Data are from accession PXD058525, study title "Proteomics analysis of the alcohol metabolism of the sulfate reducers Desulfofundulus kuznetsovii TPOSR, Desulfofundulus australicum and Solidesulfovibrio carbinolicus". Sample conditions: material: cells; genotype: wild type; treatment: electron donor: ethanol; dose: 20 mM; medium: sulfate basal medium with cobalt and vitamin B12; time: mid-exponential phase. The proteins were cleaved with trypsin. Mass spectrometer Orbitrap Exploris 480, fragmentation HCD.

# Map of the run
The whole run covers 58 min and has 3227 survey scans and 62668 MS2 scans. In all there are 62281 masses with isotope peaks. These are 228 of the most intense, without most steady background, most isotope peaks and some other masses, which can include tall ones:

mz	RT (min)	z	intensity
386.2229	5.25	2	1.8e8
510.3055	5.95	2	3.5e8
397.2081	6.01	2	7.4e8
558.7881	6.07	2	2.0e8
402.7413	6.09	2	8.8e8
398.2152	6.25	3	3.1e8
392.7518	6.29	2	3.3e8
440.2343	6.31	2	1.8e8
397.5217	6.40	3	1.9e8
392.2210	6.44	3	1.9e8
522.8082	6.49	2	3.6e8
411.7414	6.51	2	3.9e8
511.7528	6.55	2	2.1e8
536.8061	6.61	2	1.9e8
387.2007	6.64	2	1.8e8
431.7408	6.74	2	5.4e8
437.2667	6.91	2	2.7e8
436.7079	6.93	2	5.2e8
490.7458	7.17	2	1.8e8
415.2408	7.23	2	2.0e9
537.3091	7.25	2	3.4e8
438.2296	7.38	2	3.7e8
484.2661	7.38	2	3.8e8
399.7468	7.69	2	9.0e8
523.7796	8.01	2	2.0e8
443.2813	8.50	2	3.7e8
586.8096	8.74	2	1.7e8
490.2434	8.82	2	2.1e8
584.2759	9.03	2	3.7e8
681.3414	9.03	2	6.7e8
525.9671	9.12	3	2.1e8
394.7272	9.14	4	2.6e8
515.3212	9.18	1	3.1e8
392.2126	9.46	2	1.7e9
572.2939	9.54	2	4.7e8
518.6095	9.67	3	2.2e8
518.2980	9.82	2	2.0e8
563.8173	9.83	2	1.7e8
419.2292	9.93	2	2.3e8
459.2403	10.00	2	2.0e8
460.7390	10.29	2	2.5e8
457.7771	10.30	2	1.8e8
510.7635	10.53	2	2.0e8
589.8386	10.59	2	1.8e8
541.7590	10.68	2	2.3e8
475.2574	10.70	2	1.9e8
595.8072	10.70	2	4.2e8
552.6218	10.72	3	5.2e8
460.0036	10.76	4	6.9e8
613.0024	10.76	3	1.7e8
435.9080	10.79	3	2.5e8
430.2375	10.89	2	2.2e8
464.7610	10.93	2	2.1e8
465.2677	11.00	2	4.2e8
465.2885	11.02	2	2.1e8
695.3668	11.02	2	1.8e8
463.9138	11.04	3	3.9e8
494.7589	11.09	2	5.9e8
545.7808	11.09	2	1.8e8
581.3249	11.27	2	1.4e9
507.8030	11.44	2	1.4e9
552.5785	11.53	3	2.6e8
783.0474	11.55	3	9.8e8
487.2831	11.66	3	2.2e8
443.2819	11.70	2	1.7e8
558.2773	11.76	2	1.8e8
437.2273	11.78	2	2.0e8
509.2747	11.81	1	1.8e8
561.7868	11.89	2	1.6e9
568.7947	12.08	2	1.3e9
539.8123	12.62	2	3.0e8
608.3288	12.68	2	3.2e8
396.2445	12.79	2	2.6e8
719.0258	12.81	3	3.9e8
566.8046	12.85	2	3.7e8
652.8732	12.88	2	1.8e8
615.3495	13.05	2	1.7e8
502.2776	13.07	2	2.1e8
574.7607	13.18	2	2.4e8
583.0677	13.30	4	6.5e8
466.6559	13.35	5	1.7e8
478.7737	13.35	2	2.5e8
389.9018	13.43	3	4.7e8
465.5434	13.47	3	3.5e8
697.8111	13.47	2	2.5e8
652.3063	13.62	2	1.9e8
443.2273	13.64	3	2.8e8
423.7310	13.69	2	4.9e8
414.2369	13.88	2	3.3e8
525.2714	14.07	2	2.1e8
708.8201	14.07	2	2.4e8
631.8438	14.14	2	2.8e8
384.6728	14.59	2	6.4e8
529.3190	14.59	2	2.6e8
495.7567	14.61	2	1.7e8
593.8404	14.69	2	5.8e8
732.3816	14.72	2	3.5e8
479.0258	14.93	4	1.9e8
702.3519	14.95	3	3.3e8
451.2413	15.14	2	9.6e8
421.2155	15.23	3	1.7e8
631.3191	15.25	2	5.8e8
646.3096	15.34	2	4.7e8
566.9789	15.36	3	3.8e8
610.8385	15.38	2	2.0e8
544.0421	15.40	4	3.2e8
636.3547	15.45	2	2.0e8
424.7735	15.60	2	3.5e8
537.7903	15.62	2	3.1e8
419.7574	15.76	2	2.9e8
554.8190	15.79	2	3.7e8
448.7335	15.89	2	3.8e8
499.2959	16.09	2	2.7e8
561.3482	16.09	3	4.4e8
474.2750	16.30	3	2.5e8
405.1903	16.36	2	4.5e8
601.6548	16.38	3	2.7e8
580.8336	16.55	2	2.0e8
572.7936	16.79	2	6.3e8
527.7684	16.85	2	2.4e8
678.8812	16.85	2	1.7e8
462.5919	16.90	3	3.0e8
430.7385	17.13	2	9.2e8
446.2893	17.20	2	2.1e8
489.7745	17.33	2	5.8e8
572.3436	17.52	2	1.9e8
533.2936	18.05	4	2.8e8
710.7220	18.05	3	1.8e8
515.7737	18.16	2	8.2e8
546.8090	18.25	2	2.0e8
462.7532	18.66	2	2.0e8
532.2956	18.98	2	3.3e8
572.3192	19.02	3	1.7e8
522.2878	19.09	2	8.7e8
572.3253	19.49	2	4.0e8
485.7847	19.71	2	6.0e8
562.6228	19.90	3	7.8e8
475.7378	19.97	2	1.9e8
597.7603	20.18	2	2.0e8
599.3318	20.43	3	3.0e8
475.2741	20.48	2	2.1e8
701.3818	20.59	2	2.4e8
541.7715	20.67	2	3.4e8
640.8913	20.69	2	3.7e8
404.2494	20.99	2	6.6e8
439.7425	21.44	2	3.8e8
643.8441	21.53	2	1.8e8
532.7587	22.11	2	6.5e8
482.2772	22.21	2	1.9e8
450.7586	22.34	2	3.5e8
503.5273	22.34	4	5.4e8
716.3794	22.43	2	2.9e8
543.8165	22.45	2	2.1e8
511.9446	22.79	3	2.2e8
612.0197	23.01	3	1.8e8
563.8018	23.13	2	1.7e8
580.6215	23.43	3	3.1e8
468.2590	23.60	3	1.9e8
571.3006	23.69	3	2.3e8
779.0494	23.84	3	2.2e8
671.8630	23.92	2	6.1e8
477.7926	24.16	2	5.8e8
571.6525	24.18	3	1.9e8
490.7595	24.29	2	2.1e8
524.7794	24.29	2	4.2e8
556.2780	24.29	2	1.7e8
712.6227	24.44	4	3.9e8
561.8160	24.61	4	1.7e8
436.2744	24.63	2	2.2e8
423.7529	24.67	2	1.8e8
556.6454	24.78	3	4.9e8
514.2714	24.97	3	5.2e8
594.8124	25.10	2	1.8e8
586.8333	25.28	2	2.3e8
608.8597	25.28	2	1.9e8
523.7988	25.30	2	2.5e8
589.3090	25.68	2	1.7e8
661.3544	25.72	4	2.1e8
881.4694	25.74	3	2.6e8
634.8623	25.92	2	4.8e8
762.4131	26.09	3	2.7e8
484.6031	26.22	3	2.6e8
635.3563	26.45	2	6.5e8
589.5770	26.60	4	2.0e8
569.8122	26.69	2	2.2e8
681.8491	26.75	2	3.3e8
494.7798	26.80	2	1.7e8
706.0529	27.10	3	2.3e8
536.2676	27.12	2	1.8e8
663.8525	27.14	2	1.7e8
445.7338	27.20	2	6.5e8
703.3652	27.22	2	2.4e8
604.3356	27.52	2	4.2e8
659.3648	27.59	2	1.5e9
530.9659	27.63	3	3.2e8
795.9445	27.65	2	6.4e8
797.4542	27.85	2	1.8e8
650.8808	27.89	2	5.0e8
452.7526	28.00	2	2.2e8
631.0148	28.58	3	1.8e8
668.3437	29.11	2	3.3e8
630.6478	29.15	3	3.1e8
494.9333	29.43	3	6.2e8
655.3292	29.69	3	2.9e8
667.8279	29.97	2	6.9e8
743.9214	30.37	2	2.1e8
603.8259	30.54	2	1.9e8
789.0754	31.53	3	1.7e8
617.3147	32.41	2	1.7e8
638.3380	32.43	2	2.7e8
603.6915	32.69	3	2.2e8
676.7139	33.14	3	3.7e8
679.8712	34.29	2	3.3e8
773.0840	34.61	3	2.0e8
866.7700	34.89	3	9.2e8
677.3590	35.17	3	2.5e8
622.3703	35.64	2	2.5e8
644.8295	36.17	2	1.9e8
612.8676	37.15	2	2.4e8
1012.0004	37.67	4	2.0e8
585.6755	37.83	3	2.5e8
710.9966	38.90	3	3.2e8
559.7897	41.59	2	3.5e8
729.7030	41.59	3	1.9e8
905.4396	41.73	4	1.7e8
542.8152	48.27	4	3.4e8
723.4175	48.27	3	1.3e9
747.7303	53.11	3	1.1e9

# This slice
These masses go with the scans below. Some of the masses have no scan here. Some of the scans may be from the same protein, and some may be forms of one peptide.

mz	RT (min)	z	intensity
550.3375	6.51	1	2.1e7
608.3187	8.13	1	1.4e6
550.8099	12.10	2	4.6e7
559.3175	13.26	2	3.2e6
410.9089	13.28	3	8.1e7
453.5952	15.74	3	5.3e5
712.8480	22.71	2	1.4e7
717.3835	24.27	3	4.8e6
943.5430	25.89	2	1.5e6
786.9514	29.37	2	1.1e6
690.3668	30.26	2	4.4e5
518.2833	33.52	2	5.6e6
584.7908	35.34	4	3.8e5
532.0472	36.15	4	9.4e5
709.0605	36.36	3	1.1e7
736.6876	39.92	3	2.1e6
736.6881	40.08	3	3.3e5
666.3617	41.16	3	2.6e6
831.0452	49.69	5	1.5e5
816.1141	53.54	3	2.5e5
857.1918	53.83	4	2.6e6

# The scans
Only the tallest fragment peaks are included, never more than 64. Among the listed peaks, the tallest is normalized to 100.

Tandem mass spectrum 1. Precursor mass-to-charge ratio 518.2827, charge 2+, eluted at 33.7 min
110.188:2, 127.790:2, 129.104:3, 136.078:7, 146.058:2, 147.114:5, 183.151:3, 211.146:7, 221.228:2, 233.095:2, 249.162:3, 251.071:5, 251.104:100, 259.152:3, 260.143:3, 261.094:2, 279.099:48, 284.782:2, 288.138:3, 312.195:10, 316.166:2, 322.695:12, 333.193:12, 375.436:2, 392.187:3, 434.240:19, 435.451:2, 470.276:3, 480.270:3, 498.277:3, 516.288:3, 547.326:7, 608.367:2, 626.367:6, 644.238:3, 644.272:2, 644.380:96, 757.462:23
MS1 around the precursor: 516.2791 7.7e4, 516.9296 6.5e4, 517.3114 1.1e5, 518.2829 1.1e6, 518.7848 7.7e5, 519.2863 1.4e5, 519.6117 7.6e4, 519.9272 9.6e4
Sequence: DYLPLTWK
ID confidence: secure
Labelled peaks:
* 129.104 = y1-H2O
* 136.078 = imm(Y)
* 147.114 = y1
* 183.151 = internal LP-CO
* 211.146 = internal LP
* 251.104 = a2
* 279.099 = b2
* 312.195 = internal PLT
* 316.166 = y2-NH3
* 322.695 = y5²⁺
* 333.193 = y2
* 392.187 = b3
* 434.240 = y3
* 498.277 = internal PLTW
* 547.326 = y4
* 626.367 = y5-H2O
* 644.380 = y5
* 757.462 = y6

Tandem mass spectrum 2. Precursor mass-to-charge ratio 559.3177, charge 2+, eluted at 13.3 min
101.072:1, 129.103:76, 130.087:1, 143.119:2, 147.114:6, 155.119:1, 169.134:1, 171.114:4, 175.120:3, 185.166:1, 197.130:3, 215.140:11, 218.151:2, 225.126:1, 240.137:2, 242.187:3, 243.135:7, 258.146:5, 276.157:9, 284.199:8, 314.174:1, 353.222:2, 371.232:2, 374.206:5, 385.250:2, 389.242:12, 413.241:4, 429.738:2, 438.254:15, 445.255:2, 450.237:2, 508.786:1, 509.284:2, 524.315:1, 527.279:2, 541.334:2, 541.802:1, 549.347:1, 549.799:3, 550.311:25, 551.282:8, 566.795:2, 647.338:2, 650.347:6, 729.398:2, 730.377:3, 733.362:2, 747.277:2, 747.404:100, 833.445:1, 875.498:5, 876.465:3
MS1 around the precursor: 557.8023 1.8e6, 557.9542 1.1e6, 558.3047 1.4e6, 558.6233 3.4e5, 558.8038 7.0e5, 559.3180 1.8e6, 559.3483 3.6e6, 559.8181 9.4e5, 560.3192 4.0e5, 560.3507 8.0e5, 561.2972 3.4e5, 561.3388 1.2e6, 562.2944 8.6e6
Sequence: ELKPVTSSTR
ID confidence: secure
Labelled peaks:
* 169.134 = internal PV-CO
* 175.120 = y1
* 197.130 = internal PV
* 215.140 = a2
* 225.126 = b2-H2O
* 242.187 = internal LK
* 243.135 = b2
* 353.222 = b3-H2O
* 371.232 = b3
* 374.206 = y7²⁺
* 429.738 = y8-NH3²⁺
* 438.254 = y8²⁺
* 450.237 = y4
* 549.347 = b5-H2O
* 550.311 = parent-H2O²⁺
* 551.282 = y5
* 650.347 = y6
* 729.398 = y7-H2O
* 730.377 = y7-NH3
* 747.404 = y7
* 875.498 = y8

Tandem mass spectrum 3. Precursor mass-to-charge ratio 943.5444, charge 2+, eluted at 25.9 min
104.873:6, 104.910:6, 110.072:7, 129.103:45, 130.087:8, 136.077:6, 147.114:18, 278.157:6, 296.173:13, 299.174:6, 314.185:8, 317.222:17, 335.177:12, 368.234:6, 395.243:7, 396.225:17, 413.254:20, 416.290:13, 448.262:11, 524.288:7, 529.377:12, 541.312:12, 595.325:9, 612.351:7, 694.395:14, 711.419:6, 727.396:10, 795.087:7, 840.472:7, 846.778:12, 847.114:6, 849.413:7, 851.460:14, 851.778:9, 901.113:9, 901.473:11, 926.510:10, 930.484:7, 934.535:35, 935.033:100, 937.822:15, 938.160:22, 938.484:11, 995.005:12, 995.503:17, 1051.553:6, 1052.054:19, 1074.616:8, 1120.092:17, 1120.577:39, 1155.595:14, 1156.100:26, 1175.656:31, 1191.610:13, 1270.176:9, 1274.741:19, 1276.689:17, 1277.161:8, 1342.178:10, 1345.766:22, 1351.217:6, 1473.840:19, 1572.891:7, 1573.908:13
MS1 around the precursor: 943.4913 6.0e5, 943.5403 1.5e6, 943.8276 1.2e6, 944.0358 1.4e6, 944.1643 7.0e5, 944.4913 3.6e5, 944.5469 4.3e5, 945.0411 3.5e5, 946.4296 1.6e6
Sequence: QGKVQAVTTDESILVGIK
ID confidence: secure
Labelled peaks:
* 129.103 = y1-H2O
* 130.087 = y1-NH3
* 147.114 = y1
* 296.173 = b3-H2O
* 299.174 = internal VQA
* 314.185 = b3
* 317.222 = y3
* 395.243 = b4-H2O
* 396.225 = b4-NH3
* 413.254 = b4
* 416.290 = y4
* 448.262 = b9-H2O²⁺
* 524.288 = b5-NH3
* 529.377 = y5
* 541.312 = b5
* 595.325 = b6-NH3
* 612.351 = b6
* 694.395 = b7-NH3
* 711.419 = b7
* 727.396 = b14-NH3²⁺
* 934.535 = parent-H2O²⁺
* 935.033 = parent-NH3²⁺
* 1074.616 = y10
* 1175.656 = y11
* 1274.741 = y12
* 1345.766 = y13
* 1473.840 = y14
* 1572.891 = y15

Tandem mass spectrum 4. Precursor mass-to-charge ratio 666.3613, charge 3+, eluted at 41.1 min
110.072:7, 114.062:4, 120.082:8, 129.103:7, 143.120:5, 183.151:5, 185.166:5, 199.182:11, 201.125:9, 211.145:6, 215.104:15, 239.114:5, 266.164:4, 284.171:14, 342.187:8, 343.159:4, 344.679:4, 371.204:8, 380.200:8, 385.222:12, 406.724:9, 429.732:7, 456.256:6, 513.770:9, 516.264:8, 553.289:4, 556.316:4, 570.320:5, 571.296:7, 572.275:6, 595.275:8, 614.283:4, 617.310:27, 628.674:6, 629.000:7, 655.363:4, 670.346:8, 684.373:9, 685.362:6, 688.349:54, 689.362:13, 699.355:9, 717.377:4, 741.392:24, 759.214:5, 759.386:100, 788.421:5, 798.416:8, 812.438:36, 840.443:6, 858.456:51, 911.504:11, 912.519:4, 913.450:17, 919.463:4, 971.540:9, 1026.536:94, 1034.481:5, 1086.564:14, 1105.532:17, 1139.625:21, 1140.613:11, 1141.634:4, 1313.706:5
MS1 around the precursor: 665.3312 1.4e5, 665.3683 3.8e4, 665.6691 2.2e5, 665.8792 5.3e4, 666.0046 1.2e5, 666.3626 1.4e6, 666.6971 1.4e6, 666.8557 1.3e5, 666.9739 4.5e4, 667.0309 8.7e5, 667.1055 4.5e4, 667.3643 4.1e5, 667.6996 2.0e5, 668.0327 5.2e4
Sequence: IPMLTQGAVDIVAATMTHK
ID confidence: probable
Next best: PIMLTQGAVDIVAATMTHK [outside chance]
Two adjacent residues could be the other way round.
Labelled peaks, taking the likeliest candidate:
* 110.072 = imm(H)
* 129.103 = y1-H2O
* 183.151 = a2
* 211.145 = b2
* 215.104 = internal VD
* 239.114 = internal TH
* 266.164 = y2-H2O
* 284.171 = y2
* 342.187 = b3
* 344.679 = y6²⁺
* 380.200 = y7²⁺
* 385.222 = y3
* 429.732 = y8²⁺
* 516.264 = y4
* 556.316 = b5
* 571.296 = internal PMLTQ
* 617.310 = y5
* 670.346 = y6-H2O
* 684.373 = b6
* 688.349 = y6
* 759.386 = y7
* 812.438 = b8
* 840.443 = y8-H2O
* 858.456 = y8
* 911.504 = b9
* 971.540 = y9
* 1026.536 = b10
* 1086.564 = y10
* 1139.625 = b11
* 1313.706 = y13

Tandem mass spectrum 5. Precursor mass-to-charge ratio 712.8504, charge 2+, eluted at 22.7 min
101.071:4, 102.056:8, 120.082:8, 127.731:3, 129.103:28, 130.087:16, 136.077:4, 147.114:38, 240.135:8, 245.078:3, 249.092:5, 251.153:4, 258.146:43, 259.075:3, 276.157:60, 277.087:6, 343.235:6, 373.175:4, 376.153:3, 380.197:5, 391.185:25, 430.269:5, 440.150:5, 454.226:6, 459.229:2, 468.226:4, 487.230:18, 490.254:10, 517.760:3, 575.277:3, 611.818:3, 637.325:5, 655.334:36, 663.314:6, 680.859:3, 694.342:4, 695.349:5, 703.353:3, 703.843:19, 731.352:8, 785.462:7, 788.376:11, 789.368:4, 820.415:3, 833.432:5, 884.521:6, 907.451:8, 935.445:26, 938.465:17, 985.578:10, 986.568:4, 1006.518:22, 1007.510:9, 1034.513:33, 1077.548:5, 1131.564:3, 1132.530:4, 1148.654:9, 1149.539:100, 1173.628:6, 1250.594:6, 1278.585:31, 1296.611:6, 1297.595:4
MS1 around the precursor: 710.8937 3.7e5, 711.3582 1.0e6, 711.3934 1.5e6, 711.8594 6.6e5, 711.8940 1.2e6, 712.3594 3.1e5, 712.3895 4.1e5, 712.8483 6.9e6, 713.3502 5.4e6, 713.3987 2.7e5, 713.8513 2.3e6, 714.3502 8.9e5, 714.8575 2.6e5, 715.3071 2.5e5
Sequence: DSQRPFGFVDEK
ID confidence: secure
Labelled peaks:
* 101.071 = imm(Q)
* 102.056 = imm(E)
* 120.082 = imm(F)
* 129.103 = y1-H2O
* 130.087 = y1-NH3
* 147.114 = y1
* 245.078 = internal DE
* 258.146 = y2-H2O
* 276.157 = y2
* 373.175 = y3-H2O
* 391.185 = y3
* 468.226 = b8²⁺
* 487.230 = b4
* 490.254 = y4
* 517.760 = b9²⁺
* 575.277 = b10²⁺
* 611.818 = y10²⁺
* 637.325 = y5
* 655.334 = y11²⁺
* 663.314 = internal PFGFVD
* 694.342 = y6
* 703.353 = a6
* 703.843 = parent-H2O²⁺
* 731.352 = b6
* 788.376 = b7
* 907.451 = a8
* 935.445 = b8
* 938.465 = y8
* 1006.518 = a9
* 1034.513 = b9
* 1077.548 = y9-NH3
* 1149.539 = b10
* 1250.594 = a11
* 1278.585 = b11
Likely interfering peptide: M[Oxidation]EYTVNQLSPVK, charge 2, m/z 712.86; its peaks: b2 277.087, y3 343.235, y4 430.269, b3 440.150, y7 785.462, y8 884.521, y9 985.578

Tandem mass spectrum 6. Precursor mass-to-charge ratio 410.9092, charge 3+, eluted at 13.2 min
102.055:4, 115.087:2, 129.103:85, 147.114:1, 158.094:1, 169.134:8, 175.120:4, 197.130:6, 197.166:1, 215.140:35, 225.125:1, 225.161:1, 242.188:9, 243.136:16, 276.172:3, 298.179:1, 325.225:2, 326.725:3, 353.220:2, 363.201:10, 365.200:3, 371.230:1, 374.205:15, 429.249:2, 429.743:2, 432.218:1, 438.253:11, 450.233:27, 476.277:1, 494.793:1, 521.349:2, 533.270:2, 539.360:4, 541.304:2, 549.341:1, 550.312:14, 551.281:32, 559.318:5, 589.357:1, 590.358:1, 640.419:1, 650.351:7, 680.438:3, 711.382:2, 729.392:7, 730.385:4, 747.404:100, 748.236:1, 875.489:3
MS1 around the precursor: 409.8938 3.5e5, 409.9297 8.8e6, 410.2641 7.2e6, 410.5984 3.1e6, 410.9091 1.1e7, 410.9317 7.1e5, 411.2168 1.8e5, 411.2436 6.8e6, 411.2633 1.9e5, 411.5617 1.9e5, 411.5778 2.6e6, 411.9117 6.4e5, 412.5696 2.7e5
Compared with scan 2, this peptide measures about 113.08 Da heavier. The two peak together, so the shorter may have broken off the longer in the ion source. Recurring here: scan 2's y1, y4, y5, y6, y7, y7²⁺ and y8²⁺.
Sequence: LELKPVTSSTR
ID confidence: secure
Labelled peaks:
* 102.055 = imm(E)
* 158.094 = y1-NH3
* 169.134 = internal PV-CO
* 175.120 = y1
* 197.130 = internal PV
* 215.140 = a2
* 225.125 = b2-H2O
* 242.188 = internal LK
* 243.136 = b2
* 276.172 = y2
* 298.179 = internal PVT
* 325.225 = internal KPV
* 353.220 = internal ELK-H2O
* 363.201 = y3
* 365.200 = y7-H2O²⁺
* 371.230 = internal ELK
* 374.205 = y7²⁺
* 429.249 = y8-H2O²⁺
* 429.743 = y8-NH3²⁺
* 432.218 = y4-H2O
* 438.253 = y8²⁺
* 450.233 = y4
* 494.793 = y9²⁺
* 533.270 = y5-H2O
* 550.312 = y10-H2O²⁺
* 551.281 = y5
* 559.318 = y10²⁺
* 650.351 = y6
* 680.438 = b6
* 729.392 = y7-H2O
* 747.404 = y7

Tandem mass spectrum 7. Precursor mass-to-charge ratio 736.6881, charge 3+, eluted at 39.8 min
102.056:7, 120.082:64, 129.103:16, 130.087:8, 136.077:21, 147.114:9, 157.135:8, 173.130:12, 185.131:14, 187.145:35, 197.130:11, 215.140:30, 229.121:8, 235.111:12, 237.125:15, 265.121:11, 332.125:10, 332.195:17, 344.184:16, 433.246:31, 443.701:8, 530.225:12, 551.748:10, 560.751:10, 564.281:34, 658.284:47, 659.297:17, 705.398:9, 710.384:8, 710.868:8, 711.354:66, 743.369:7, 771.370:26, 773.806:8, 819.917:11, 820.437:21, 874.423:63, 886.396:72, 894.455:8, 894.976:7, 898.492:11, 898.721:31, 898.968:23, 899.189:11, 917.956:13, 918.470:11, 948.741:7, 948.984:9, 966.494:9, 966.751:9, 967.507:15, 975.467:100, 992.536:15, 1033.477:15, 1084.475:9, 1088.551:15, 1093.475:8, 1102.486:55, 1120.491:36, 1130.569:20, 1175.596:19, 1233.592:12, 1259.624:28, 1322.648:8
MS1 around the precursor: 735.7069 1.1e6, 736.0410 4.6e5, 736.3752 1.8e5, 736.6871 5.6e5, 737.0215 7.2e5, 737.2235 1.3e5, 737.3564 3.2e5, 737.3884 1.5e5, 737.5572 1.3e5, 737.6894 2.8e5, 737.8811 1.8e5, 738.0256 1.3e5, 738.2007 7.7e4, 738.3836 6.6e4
Sequence: EREDQIDFSITYFMTGQK
ID confidence: secure
Labelled peaks:
* 102.056 = a1
* 120.082 = imm(F)
* 129.103 = y1-H2O
* 130.087 = y1-NH3
* 136.077 = imm(Y)
* 147.114 = y1
* 187.145 = internal IT-CO
* 197.130 = internal IT-H2O
* 215.140 = internal IT
* 229.121 = internal ID
* 235.111 = internal FS
* 237.125 = internal TY-CO
* 265.121 = internal TY
* 332.195 = y3
* 433.246 = y4
* 443.701 = b7²⁺
* 530.225 = b4
* 551.748 = b9-H2O²⁺
* 560.751 = b9²⁺
* 564.281 = y5
* 658.284 = b5
* 711.354 = y6
* 743.369 = a6
* 771.370 = b6
* 874.423 = y7
* 886.396 = b7
* 975.467 = y8
* 1033.477 = b8
* 1088.551 = y9
* 1102.486 = b9-H2O
* 1120.491 = b9
* 1175.596 = y10
* 1233.592 = b10
* 1322.648 = y11

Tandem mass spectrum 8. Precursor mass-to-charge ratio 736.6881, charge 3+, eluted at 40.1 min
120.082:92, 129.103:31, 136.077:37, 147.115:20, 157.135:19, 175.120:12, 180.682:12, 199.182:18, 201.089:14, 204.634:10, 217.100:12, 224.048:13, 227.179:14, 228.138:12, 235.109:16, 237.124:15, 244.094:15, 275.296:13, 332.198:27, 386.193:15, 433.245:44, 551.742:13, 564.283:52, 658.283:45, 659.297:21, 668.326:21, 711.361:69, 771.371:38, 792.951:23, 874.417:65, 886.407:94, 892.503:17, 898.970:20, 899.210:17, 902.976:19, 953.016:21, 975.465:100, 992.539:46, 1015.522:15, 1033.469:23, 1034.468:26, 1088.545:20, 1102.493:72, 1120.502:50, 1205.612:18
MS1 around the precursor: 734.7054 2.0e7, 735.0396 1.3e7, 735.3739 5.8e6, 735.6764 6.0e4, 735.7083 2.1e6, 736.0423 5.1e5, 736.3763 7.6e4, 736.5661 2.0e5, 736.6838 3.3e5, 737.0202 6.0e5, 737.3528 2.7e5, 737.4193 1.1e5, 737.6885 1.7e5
The same precursor as scan 7 and at about the same time. Recurring here: scan 7's y1, y3, y4, y5, y6, y7, y8 and y9.
Sequence: EREDQIDFSITYFMTGQK
ID confidence: secure
Labelled peaks:
* 120.082 = imm(F)
* 129.103 = y1-H2O
* 136.077 = imm(Y)
* 147.115 = y1
* 217.100 = internal FS-H2O
* 235.109 = internal FS
* 244.094 = internal DQ
* 332.198 = y3
* 386.193 = b6²⁺
* 433.245 = y4
* 551.742 = b9-H2O²⁺
* 564.283 = y5
* 658.283 = b5
* 659.297 = b11-NH3²⁺
* 711.361 = y6
* 771.371 = b6
* 874.417 = y7
* 886.407 = b7
* 975.465 = y8
* 1033.469 = b8
* 1034.468 = b8 iso1
* 1088.545 = y9
* 1102.493 = b9-H2O
* 1120.502 = b9

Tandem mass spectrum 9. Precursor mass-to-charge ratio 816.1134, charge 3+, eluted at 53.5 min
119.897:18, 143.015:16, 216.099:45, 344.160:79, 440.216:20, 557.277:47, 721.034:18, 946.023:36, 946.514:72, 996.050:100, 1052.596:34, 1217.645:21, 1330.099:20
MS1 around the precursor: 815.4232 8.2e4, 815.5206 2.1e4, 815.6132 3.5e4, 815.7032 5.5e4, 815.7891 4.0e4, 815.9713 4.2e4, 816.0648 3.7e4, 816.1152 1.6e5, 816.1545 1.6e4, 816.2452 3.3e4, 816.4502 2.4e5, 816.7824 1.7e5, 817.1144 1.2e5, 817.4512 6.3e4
Sequence: TNQIVGFEIDLMQALATRLNAK
ID confidence: uncertain
Labelled peaks:
* 216.099 = b2
* 344.160 = b3
* 440.216 = b4-NH3
* 946.023 = y17²⁺

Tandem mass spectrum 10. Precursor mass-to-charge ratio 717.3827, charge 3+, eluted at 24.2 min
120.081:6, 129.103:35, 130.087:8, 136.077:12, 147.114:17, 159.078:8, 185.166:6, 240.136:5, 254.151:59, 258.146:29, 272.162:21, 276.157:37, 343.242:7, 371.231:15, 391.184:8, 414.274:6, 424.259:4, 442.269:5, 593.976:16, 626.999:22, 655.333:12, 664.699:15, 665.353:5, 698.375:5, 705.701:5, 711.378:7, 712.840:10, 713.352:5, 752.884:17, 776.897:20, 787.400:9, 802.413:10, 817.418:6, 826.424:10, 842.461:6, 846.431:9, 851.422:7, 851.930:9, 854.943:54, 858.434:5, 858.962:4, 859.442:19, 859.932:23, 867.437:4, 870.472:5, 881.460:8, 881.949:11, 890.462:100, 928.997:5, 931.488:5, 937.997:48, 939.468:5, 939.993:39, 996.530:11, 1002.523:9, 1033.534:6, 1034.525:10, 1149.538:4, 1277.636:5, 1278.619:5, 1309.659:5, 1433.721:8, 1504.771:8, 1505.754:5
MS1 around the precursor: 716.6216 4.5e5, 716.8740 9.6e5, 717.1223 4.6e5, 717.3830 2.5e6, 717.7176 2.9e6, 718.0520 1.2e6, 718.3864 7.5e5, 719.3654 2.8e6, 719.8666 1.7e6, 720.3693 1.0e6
Relative to scan 5, this peptide measures about 725.44 Da heavier. Shared peaks include scan 5's y1, y2, y3 and y11²⁺. Shifted by that mass, divided by the ion's charge: scan 5's b10²⁺ to 937.997 (b18²⁺ here).
Sequence: GTLVAGVKDSQRPFGFVDEK
ID confidence: secure
Labelled peaks:
* 120.081 = imm(F)
* 129.103 = y1-H2O
* 130.087 = y1-NH3
* 147.114 = y1
* 159.078 = b2
* 254.151 = b3-H2O
* 258.146 = y2-H2O
* 272.162 = b3
* 276.157 = y2
* 371.231 = b4
* 391.184 = y3
* 414.274 = a5
* 424.259 = b5-H2O
* 442.269 = b5
* 626.999 = y17³⁺
* 655.333 = y11²⁺
* 698.375 = y19³⁺
* 711.378 = parent-H2O³⁺
* 776.897 = y13²⁺
* 817.418 = y14-H2O²⁺
* 826.424 = y14²⁺
* 846.431 = y15-NH3²⁺
* 854.943 = y15²⁺
* 881.460 = y16-H2O²⁺
* 881.949 = y16-NH3²⁺
* 890.462 = y16²⁺
* 928.997 = b18-H2O²⁺
* 931.488 = y17-NH3²⁺
* 937.997 = b18²⁺
* 939.993 = y17²⁺
* 996.530 = y18²⁺
* 1002.523 = b19²⁺
* 1309.659 = y11

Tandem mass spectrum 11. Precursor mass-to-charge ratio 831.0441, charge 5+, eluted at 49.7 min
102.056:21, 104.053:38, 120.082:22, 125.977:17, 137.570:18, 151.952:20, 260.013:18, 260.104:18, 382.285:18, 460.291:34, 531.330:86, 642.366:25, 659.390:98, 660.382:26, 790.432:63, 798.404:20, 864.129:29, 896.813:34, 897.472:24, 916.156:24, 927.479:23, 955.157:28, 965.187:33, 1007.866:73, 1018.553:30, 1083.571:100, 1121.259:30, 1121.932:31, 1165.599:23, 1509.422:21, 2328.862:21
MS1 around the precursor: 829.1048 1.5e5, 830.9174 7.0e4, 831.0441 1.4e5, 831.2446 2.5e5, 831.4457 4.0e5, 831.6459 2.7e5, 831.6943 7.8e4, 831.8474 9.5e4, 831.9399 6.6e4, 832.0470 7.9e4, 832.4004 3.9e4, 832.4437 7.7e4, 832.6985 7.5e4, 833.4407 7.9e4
Sequence: GTLVAGVKDSQRPFGFVDEKTNQIVGFEIDLMQALATR
ID confidence: uncertain
Labelled peaks:
* 102.056 = imm(E)
* 104.053 = imm(M)
* 120.082 = imm(F)
* 460.291 = y4
* 531.330 = y5
* 642.366 = y6-NH3
* 659.390 = y6
* 790.432 = y7
* 1018.553 = y9
* 1083.571 = b30³⁺
* 1121.259 = b31³⁺
* 1165.599 = b22-NH3²⁺

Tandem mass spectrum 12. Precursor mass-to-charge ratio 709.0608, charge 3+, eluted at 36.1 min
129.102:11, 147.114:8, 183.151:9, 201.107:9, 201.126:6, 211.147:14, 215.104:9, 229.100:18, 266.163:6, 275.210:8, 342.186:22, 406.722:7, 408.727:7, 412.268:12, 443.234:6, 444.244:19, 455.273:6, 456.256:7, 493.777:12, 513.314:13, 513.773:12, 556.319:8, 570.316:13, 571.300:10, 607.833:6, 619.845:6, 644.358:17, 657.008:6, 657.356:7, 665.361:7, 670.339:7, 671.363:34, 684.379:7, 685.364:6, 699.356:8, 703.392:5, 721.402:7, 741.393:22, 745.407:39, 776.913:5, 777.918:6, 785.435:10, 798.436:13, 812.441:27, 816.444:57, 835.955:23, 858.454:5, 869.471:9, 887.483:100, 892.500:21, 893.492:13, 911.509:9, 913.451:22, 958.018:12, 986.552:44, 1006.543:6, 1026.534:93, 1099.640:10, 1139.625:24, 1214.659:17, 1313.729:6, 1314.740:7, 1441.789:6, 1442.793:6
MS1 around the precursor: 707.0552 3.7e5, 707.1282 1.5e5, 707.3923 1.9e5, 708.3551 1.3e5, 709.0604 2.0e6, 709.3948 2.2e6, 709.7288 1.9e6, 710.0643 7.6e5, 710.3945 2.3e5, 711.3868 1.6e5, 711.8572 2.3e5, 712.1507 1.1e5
Compared with scan 4, this peptide measures about 128.10 Da heavier. Recurring here: scan 4's b2, b3, b5, b6, b8, b9, b10 and b11. Shifted by that mass: scan 4's y2 to 412.268 (y3 here), y3 to 513.314 (y4 here), y4 to 644.358 (y5 here), y5 to 745.407 (y6 here), y6 to 816.444 (y7 here).
Sequence: IPMLTQGAVDIVAATMTHKK
ID confidence: secure
Labelled peaks:
* 129.102 = y1-H2O
* 147.114 = y1
* 183.151 = a2
* 201.107 = internal PM-CO
* 211.147 = b2
* 215.104 = internal VD
* 229.100 = internal PM
* 266.163 = internal HK
* 275.210 = y2
* 342.186 = b3
* 408.727 = y7²⁺
* 412.268 = y3
* 443.234 = internal PMLT
* 444.244 = y8²⁺
* 455.273 = b4
* 493.777 = y9²⁺
* 513.314 = y4
* 556.319 = b5
* 607.833 = y11²⁺
* 644.358 = y5
* 671.363 = y19³⁺
* 684.379 = b6
* 703.392 = parent-NH3³⁺
* 721.402 = y14²⁺
* 741.393 = b7
* 745.407 = y6
* 776.913 = y15-NH3²⁺
* 785.435 = y15²⁺
* 798.436 = y7-H2O
* 812.441 = b8
* 816.444 = y7
* 835.955 = y16²⁺
* 869.471 = y8-H2O
* 887.483 = y8
* 892.500 = y17²⁺
* 893.492 = b9-H2O
* 911.509 = b9
* 958.018 = y18²⁺
* 986.552 = y9
* 1006.543 = y19²⁺
* 1026.534 = b10
* 1099.640 = y10
* 1139.625 = b11
* 1214.659 = y11
* 1313.729 = y12
* 1314.740 = y12 iso1
* 1441.789 = y14
* 1442.793 = y14 iso1

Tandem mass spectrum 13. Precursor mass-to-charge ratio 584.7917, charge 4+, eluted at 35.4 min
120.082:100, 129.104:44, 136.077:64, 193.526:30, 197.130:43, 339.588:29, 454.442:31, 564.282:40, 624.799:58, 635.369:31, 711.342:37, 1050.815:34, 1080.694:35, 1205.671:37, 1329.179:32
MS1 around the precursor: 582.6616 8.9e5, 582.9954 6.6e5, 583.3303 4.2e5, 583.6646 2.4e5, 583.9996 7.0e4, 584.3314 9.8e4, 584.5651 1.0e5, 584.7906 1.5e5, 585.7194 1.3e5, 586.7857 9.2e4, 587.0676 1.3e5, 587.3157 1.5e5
Compared with scan 7, the neutral mass is about 128.10 Da heavier. Recurring here: that scan's y5 and y6. Shifted by that mass, divided by the ion's charge: scan 7's b9²⁺ to 624.799 (b10²⁺ here).
Sequence: KEREDQIDFSITYFMTGQK
ID confidence: uncertain
Labelled peaks:
* 120.082 = imm(F)
* 129.104 = y1-H2O
* 136.077 = imm(Y)
* 564.282 = y5
* 624.799 = b10²⁺
* 711.342 = y6

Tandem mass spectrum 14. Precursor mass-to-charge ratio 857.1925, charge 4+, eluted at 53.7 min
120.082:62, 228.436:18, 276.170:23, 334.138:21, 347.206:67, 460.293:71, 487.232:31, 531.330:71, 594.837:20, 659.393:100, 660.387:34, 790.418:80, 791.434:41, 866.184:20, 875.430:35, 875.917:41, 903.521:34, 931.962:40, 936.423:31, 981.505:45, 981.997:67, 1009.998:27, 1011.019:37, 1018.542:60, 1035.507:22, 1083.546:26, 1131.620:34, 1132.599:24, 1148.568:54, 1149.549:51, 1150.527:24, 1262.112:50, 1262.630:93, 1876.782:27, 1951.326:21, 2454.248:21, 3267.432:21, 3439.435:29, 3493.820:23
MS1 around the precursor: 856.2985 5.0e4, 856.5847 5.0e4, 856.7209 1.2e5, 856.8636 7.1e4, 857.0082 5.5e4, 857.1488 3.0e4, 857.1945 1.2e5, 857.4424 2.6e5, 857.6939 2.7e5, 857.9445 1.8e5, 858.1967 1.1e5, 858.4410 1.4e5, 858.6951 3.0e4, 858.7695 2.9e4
Sequence: DSQRPFGFVDEKTNQIVGFEIDLMQALATR
ID confidence: secure
Labelled peaks:
* 120.082 = imm(F)
* 276.170 = y2
* 347.206 = y3
* 460.293 = y4
* 487.232 = b4
* 531.330 = y5
* 659.393 = y6
* 790.418 = y7
* 875.430 = b15²⁺
* 903.521 = y8
* 931.962 = b16²⁺
* 981.505 = b17²⁺
* 1009.998 = b18²⁺
* 1018.542 = y9
* 1083.546 = b19²⁺
* 1131.620 = y10
* 1149.549 = b10
* 1262.112 = b22²⁺

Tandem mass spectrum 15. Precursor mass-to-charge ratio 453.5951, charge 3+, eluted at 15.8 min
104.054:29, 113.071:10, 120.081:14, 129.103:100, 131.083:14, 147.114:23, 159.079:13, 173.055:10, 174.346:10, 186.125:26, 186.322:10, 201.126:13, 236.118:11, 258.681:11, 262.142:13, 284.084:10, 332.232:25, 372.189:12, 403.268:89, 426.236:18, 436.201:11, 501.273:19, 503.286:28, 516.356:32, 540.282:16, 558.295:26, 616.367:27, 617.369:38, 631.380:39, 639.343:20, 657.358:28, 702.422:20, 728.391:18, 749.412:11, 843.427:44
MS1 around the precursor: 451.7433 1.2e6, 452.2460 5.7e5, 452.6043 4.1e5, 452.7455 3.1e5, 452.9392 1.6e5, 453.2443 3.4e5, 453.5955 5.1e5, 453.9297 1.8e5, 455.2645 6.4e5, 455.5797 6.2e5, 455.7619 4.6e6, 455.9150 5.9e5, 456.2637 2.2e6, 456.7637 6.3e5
Sequence: DGGIKSVADLAGKK
ID confidence: secure
Labelled peaks:
* 129.103 = y1-H2O
* 147.114 = y1
* 173.055 = b2
* 186.125 = internal GK
* 258.681 = y5²⁺
* 332.232 = y3
* 403.268 = y4
* 516.356 = y5
* 540.282 = b6-H2O
* 558.295 = b6
* 631.380 = y6
* 639.343 = b7-H2O
* 657.358 = b7
* 702.422 = y7
* 728.391 = b8
* 843.427 = b9

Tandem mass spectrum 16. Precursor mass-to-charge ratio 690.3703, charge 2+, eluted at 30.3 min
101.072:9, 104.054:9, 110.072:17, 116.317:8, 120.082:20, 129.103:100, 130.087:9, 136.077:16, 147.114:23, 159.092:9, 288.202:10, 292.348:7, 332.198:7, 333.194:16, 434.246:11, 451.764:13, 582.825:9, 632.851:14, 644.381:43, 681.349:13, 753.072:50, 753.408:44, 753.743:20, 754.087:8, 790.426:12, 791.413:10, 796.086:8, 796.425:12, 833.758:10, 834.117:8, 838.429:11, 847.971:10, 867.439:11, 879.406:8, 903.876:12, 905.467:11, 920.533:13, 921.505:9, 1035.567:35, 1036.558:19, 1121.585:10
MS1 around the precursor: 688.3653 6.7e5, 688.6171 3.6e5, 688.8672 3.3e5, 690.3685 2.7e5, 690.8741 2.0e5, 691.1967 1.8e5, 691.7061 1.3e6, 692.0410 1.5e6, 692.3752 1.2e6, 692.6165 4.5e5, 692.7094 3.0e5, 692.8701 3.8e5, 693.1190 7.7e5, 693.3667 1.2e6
Compared with scan 1, this peptide measures about 344.18 Da heavier. The peaks in common include that scan's y1, y2, y3 and y5.
Sequence: DTKDYLPLTWK
ID confidence: secure
Labelled peaks:
* 129.103 = y1-H2O
* 130.087 = y1-NH3
* 136.077 = imm(Y)
* 147.114 = y1
* 159.092 = imm(W)
* 333.194 = y2
* 434.246 = y3
* 451.764 = y7-H2O²⁺
* 632.851 = y10²⁺
* 644.381 = y5
* 920.533 = y7
* 1035.567 = y8

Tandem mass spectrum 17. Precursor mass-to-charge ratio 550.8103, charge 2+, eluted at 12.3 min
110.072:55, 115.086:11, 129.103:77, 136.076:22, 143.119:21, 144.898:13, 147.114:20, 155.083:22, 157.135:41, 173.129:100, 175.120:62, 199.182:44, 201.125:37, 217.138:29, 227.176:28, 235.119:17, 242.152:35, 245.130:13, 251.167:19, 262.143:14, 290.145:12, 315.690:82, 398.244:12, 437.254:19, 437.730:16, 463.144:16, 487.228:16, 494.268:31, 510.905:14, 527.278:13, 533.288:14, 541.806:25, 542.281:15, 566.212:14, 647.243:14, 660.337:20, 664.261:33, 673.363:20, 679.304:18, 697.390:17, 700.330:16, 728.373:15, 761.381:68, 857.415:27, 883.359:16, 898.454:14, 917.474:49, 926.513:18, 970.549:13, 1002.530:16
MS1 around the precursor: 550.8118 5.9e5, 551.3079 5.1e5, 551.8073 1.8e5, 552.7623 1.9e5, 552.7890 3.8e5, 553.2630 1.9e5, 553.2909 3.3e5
Sequence: none found

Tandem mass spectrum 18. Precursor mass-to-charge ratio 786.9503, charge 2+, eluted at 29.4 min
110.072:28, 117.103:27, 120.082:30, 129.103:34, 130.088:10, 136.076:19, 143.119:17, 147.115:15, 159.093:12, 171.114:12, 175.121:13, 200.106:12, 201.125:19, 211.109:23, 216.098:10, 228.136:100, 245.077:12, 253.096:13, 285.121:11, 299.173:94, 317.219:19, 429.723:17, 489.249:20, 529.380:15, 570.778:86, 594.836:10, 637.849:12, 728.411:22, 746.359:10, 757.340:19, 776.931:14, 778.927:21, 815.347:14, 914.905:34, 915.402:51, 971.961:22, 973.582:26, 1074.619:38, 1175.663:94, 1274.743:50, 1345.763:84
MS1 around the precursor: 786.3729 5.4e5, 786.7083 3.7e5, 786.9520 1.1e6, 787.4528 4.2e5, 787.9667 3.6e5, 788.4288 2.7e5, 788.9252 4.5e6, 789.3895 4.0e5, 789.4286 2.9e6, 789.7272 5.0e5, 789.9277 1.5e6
Against scan 3, the neutral mass is about 313.19 Da lighter. The peaks in common include that scan's y1, y3, y5, y10, y11, y12 and y13.
Sequence: VQAVTTDESILVGIK
ID confidence: secure
Labelled peaks:
* 129.103 = y1-H2O
* 130.088 = y1-NH3
* 143.119 = internal AV-CO
* 147.115 = y1
* 171.114 = internal AV
* 200.106 = internal QA
* 201.125 = internal VT
* 211.109 = b2-NH3
* 228.136 = b2
* 245.077 = internal DE
* 299.173 = b3
* 317.219 = y3
* 529.380 = y5
* 728.411 = y14-H2O²⁺
* 973.582 = y9
* 1074.619 = y10
* 1175.663 = y11
* 1274.743 = y12
* 1345.763 = y13

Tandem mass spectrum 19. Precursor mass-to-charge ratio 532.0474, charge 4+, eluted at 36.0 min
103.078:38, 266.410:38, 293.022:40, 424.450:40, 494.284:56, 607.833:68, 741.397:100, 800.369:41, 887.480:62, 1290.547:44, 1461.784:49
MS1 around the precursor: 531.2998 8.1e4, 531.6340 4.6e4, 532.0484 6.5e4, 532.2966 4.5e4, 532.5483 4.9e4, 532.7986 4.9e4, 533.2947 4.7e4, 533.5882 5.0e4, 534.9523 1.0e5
The same neutral mass as scan 12, in a different charge state and at about the same time. The peaks in common include scan 12's b7, y8 and y11²⁺.
Sequence: IPMLTQGAVDIVAATMTHKK
ID confidence: uncertain
Labelled peaks:
* 607.833 = y11²⁺
* 741.397 = b7
* 887.480 = y8

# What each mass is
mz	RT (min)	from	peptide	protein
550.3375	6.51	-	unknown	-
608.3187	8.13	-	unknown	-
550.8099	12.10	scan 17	unknown	-
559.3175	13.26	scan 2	ELKPVTSSTR	Amino acid ABC transporter substrate-binding protein (A0A4P6HPM8)
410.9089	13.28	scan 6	LELKPVTSSTR	Amino acid ABC transporter substrate-binding protein (A0A4P6HPM8)
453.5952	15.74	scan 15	DGGIKSVADLAGKK	Amino acid ABC transporter substrate-binding protein (A0A4P6HPM8)
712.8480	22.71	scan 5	DSQRPFGFVDEK	Amino acid ABC transporter substrate-binding protein (A0A4P6HPM8)
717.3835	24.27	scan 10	GTLVAGVKDSQRPFGFVDEK	Amino acid ABC transporter substrate-binding protein (A0A4P6HPM8)
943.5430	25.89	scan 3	QGKVQAVTTDESILVGIK	Amino acid ABC transporter substrate-binding protein (A0A4P6HPM8)
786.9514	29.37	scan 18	VQAVTTDESILVGIK	Amino acid ABC transporter substrate-binding protein (A0A4P6HPM8)
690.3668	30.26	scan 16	DTKDYLPLTWK	Amino acid ABC transporter substrate-binding protein (A0A4P6HPM8)
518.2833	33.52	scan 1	DYLPLTWK	Amino acid ABC transporter substrate-binding protein (A0A4P6HPM8)
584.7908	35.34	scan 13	KEREDQIDFSITYFMTGQK (uncertain)	Amino acid ABC transporter substrate-binding protein (A0A4P6HPM8), if the peptide is right
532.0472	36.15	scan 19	IPMLTQGAVDIVAATMTHKK (uncertain)	Amino acid ABC transporter substrate-binding protein (A0A4P6HPM8), if the peptide is right
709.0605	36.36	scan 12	IPMLTQGAVDIVAATMTHKK	Amino acid ABC transporter substrate-binding protein (A0A4P6HPM8)
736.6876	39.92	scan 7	EREDQIDFSITYFMTGQK	Amino acid ABC transporter substrate-binding protein (A0A4P6HPM8)
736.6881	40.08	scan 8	EREDQIDFSITYFMTGQK	Amino acid ABC transporter substrate-binding protein (A0A4P6HPM8)
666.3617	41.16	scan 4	IPMLTQGAVDIVAATMTHK	Amino acid ABC transporter substrate-binding protein (A0A4P6HPM8)
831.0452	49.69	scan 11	GTLVAGVKDSQRPFGFVDEKTNQIVGFEIDLMQALATR (uncertain)	Amino acid ABC transporter substrate-binding protein (A0A4P6HPM8), if the peptide is right
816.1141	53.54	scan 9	TNQIVGFEIDLMQALATRLNAK (uncertain)	Amino acid ABC transporter substrate-binding protein (A0A4P6HPM8), if the peptide is right
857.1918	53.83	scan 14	DSQRPFGFVDEKTNQIVGFEIDLMQALATR	Amino acid ABC transporter substrate-binding protein (A0A4P6HPM8)

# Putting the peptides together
- Scans 1, 2, 3, 4, 5, 6, 7, 8, 10, 12, 14, 15, 16 and 18: 13 peptides of Amino acid ABC transporter substrate-binding protein (C3Y92_19265, A0A4P6HPM8, Solidesulfovibrio carbinolicus). These scans cover residues 34-71, 76-124, 130-143, 180-197 and 257-267 of its 272 residues. Scans 9, 11, 13 and 19 may belong here too.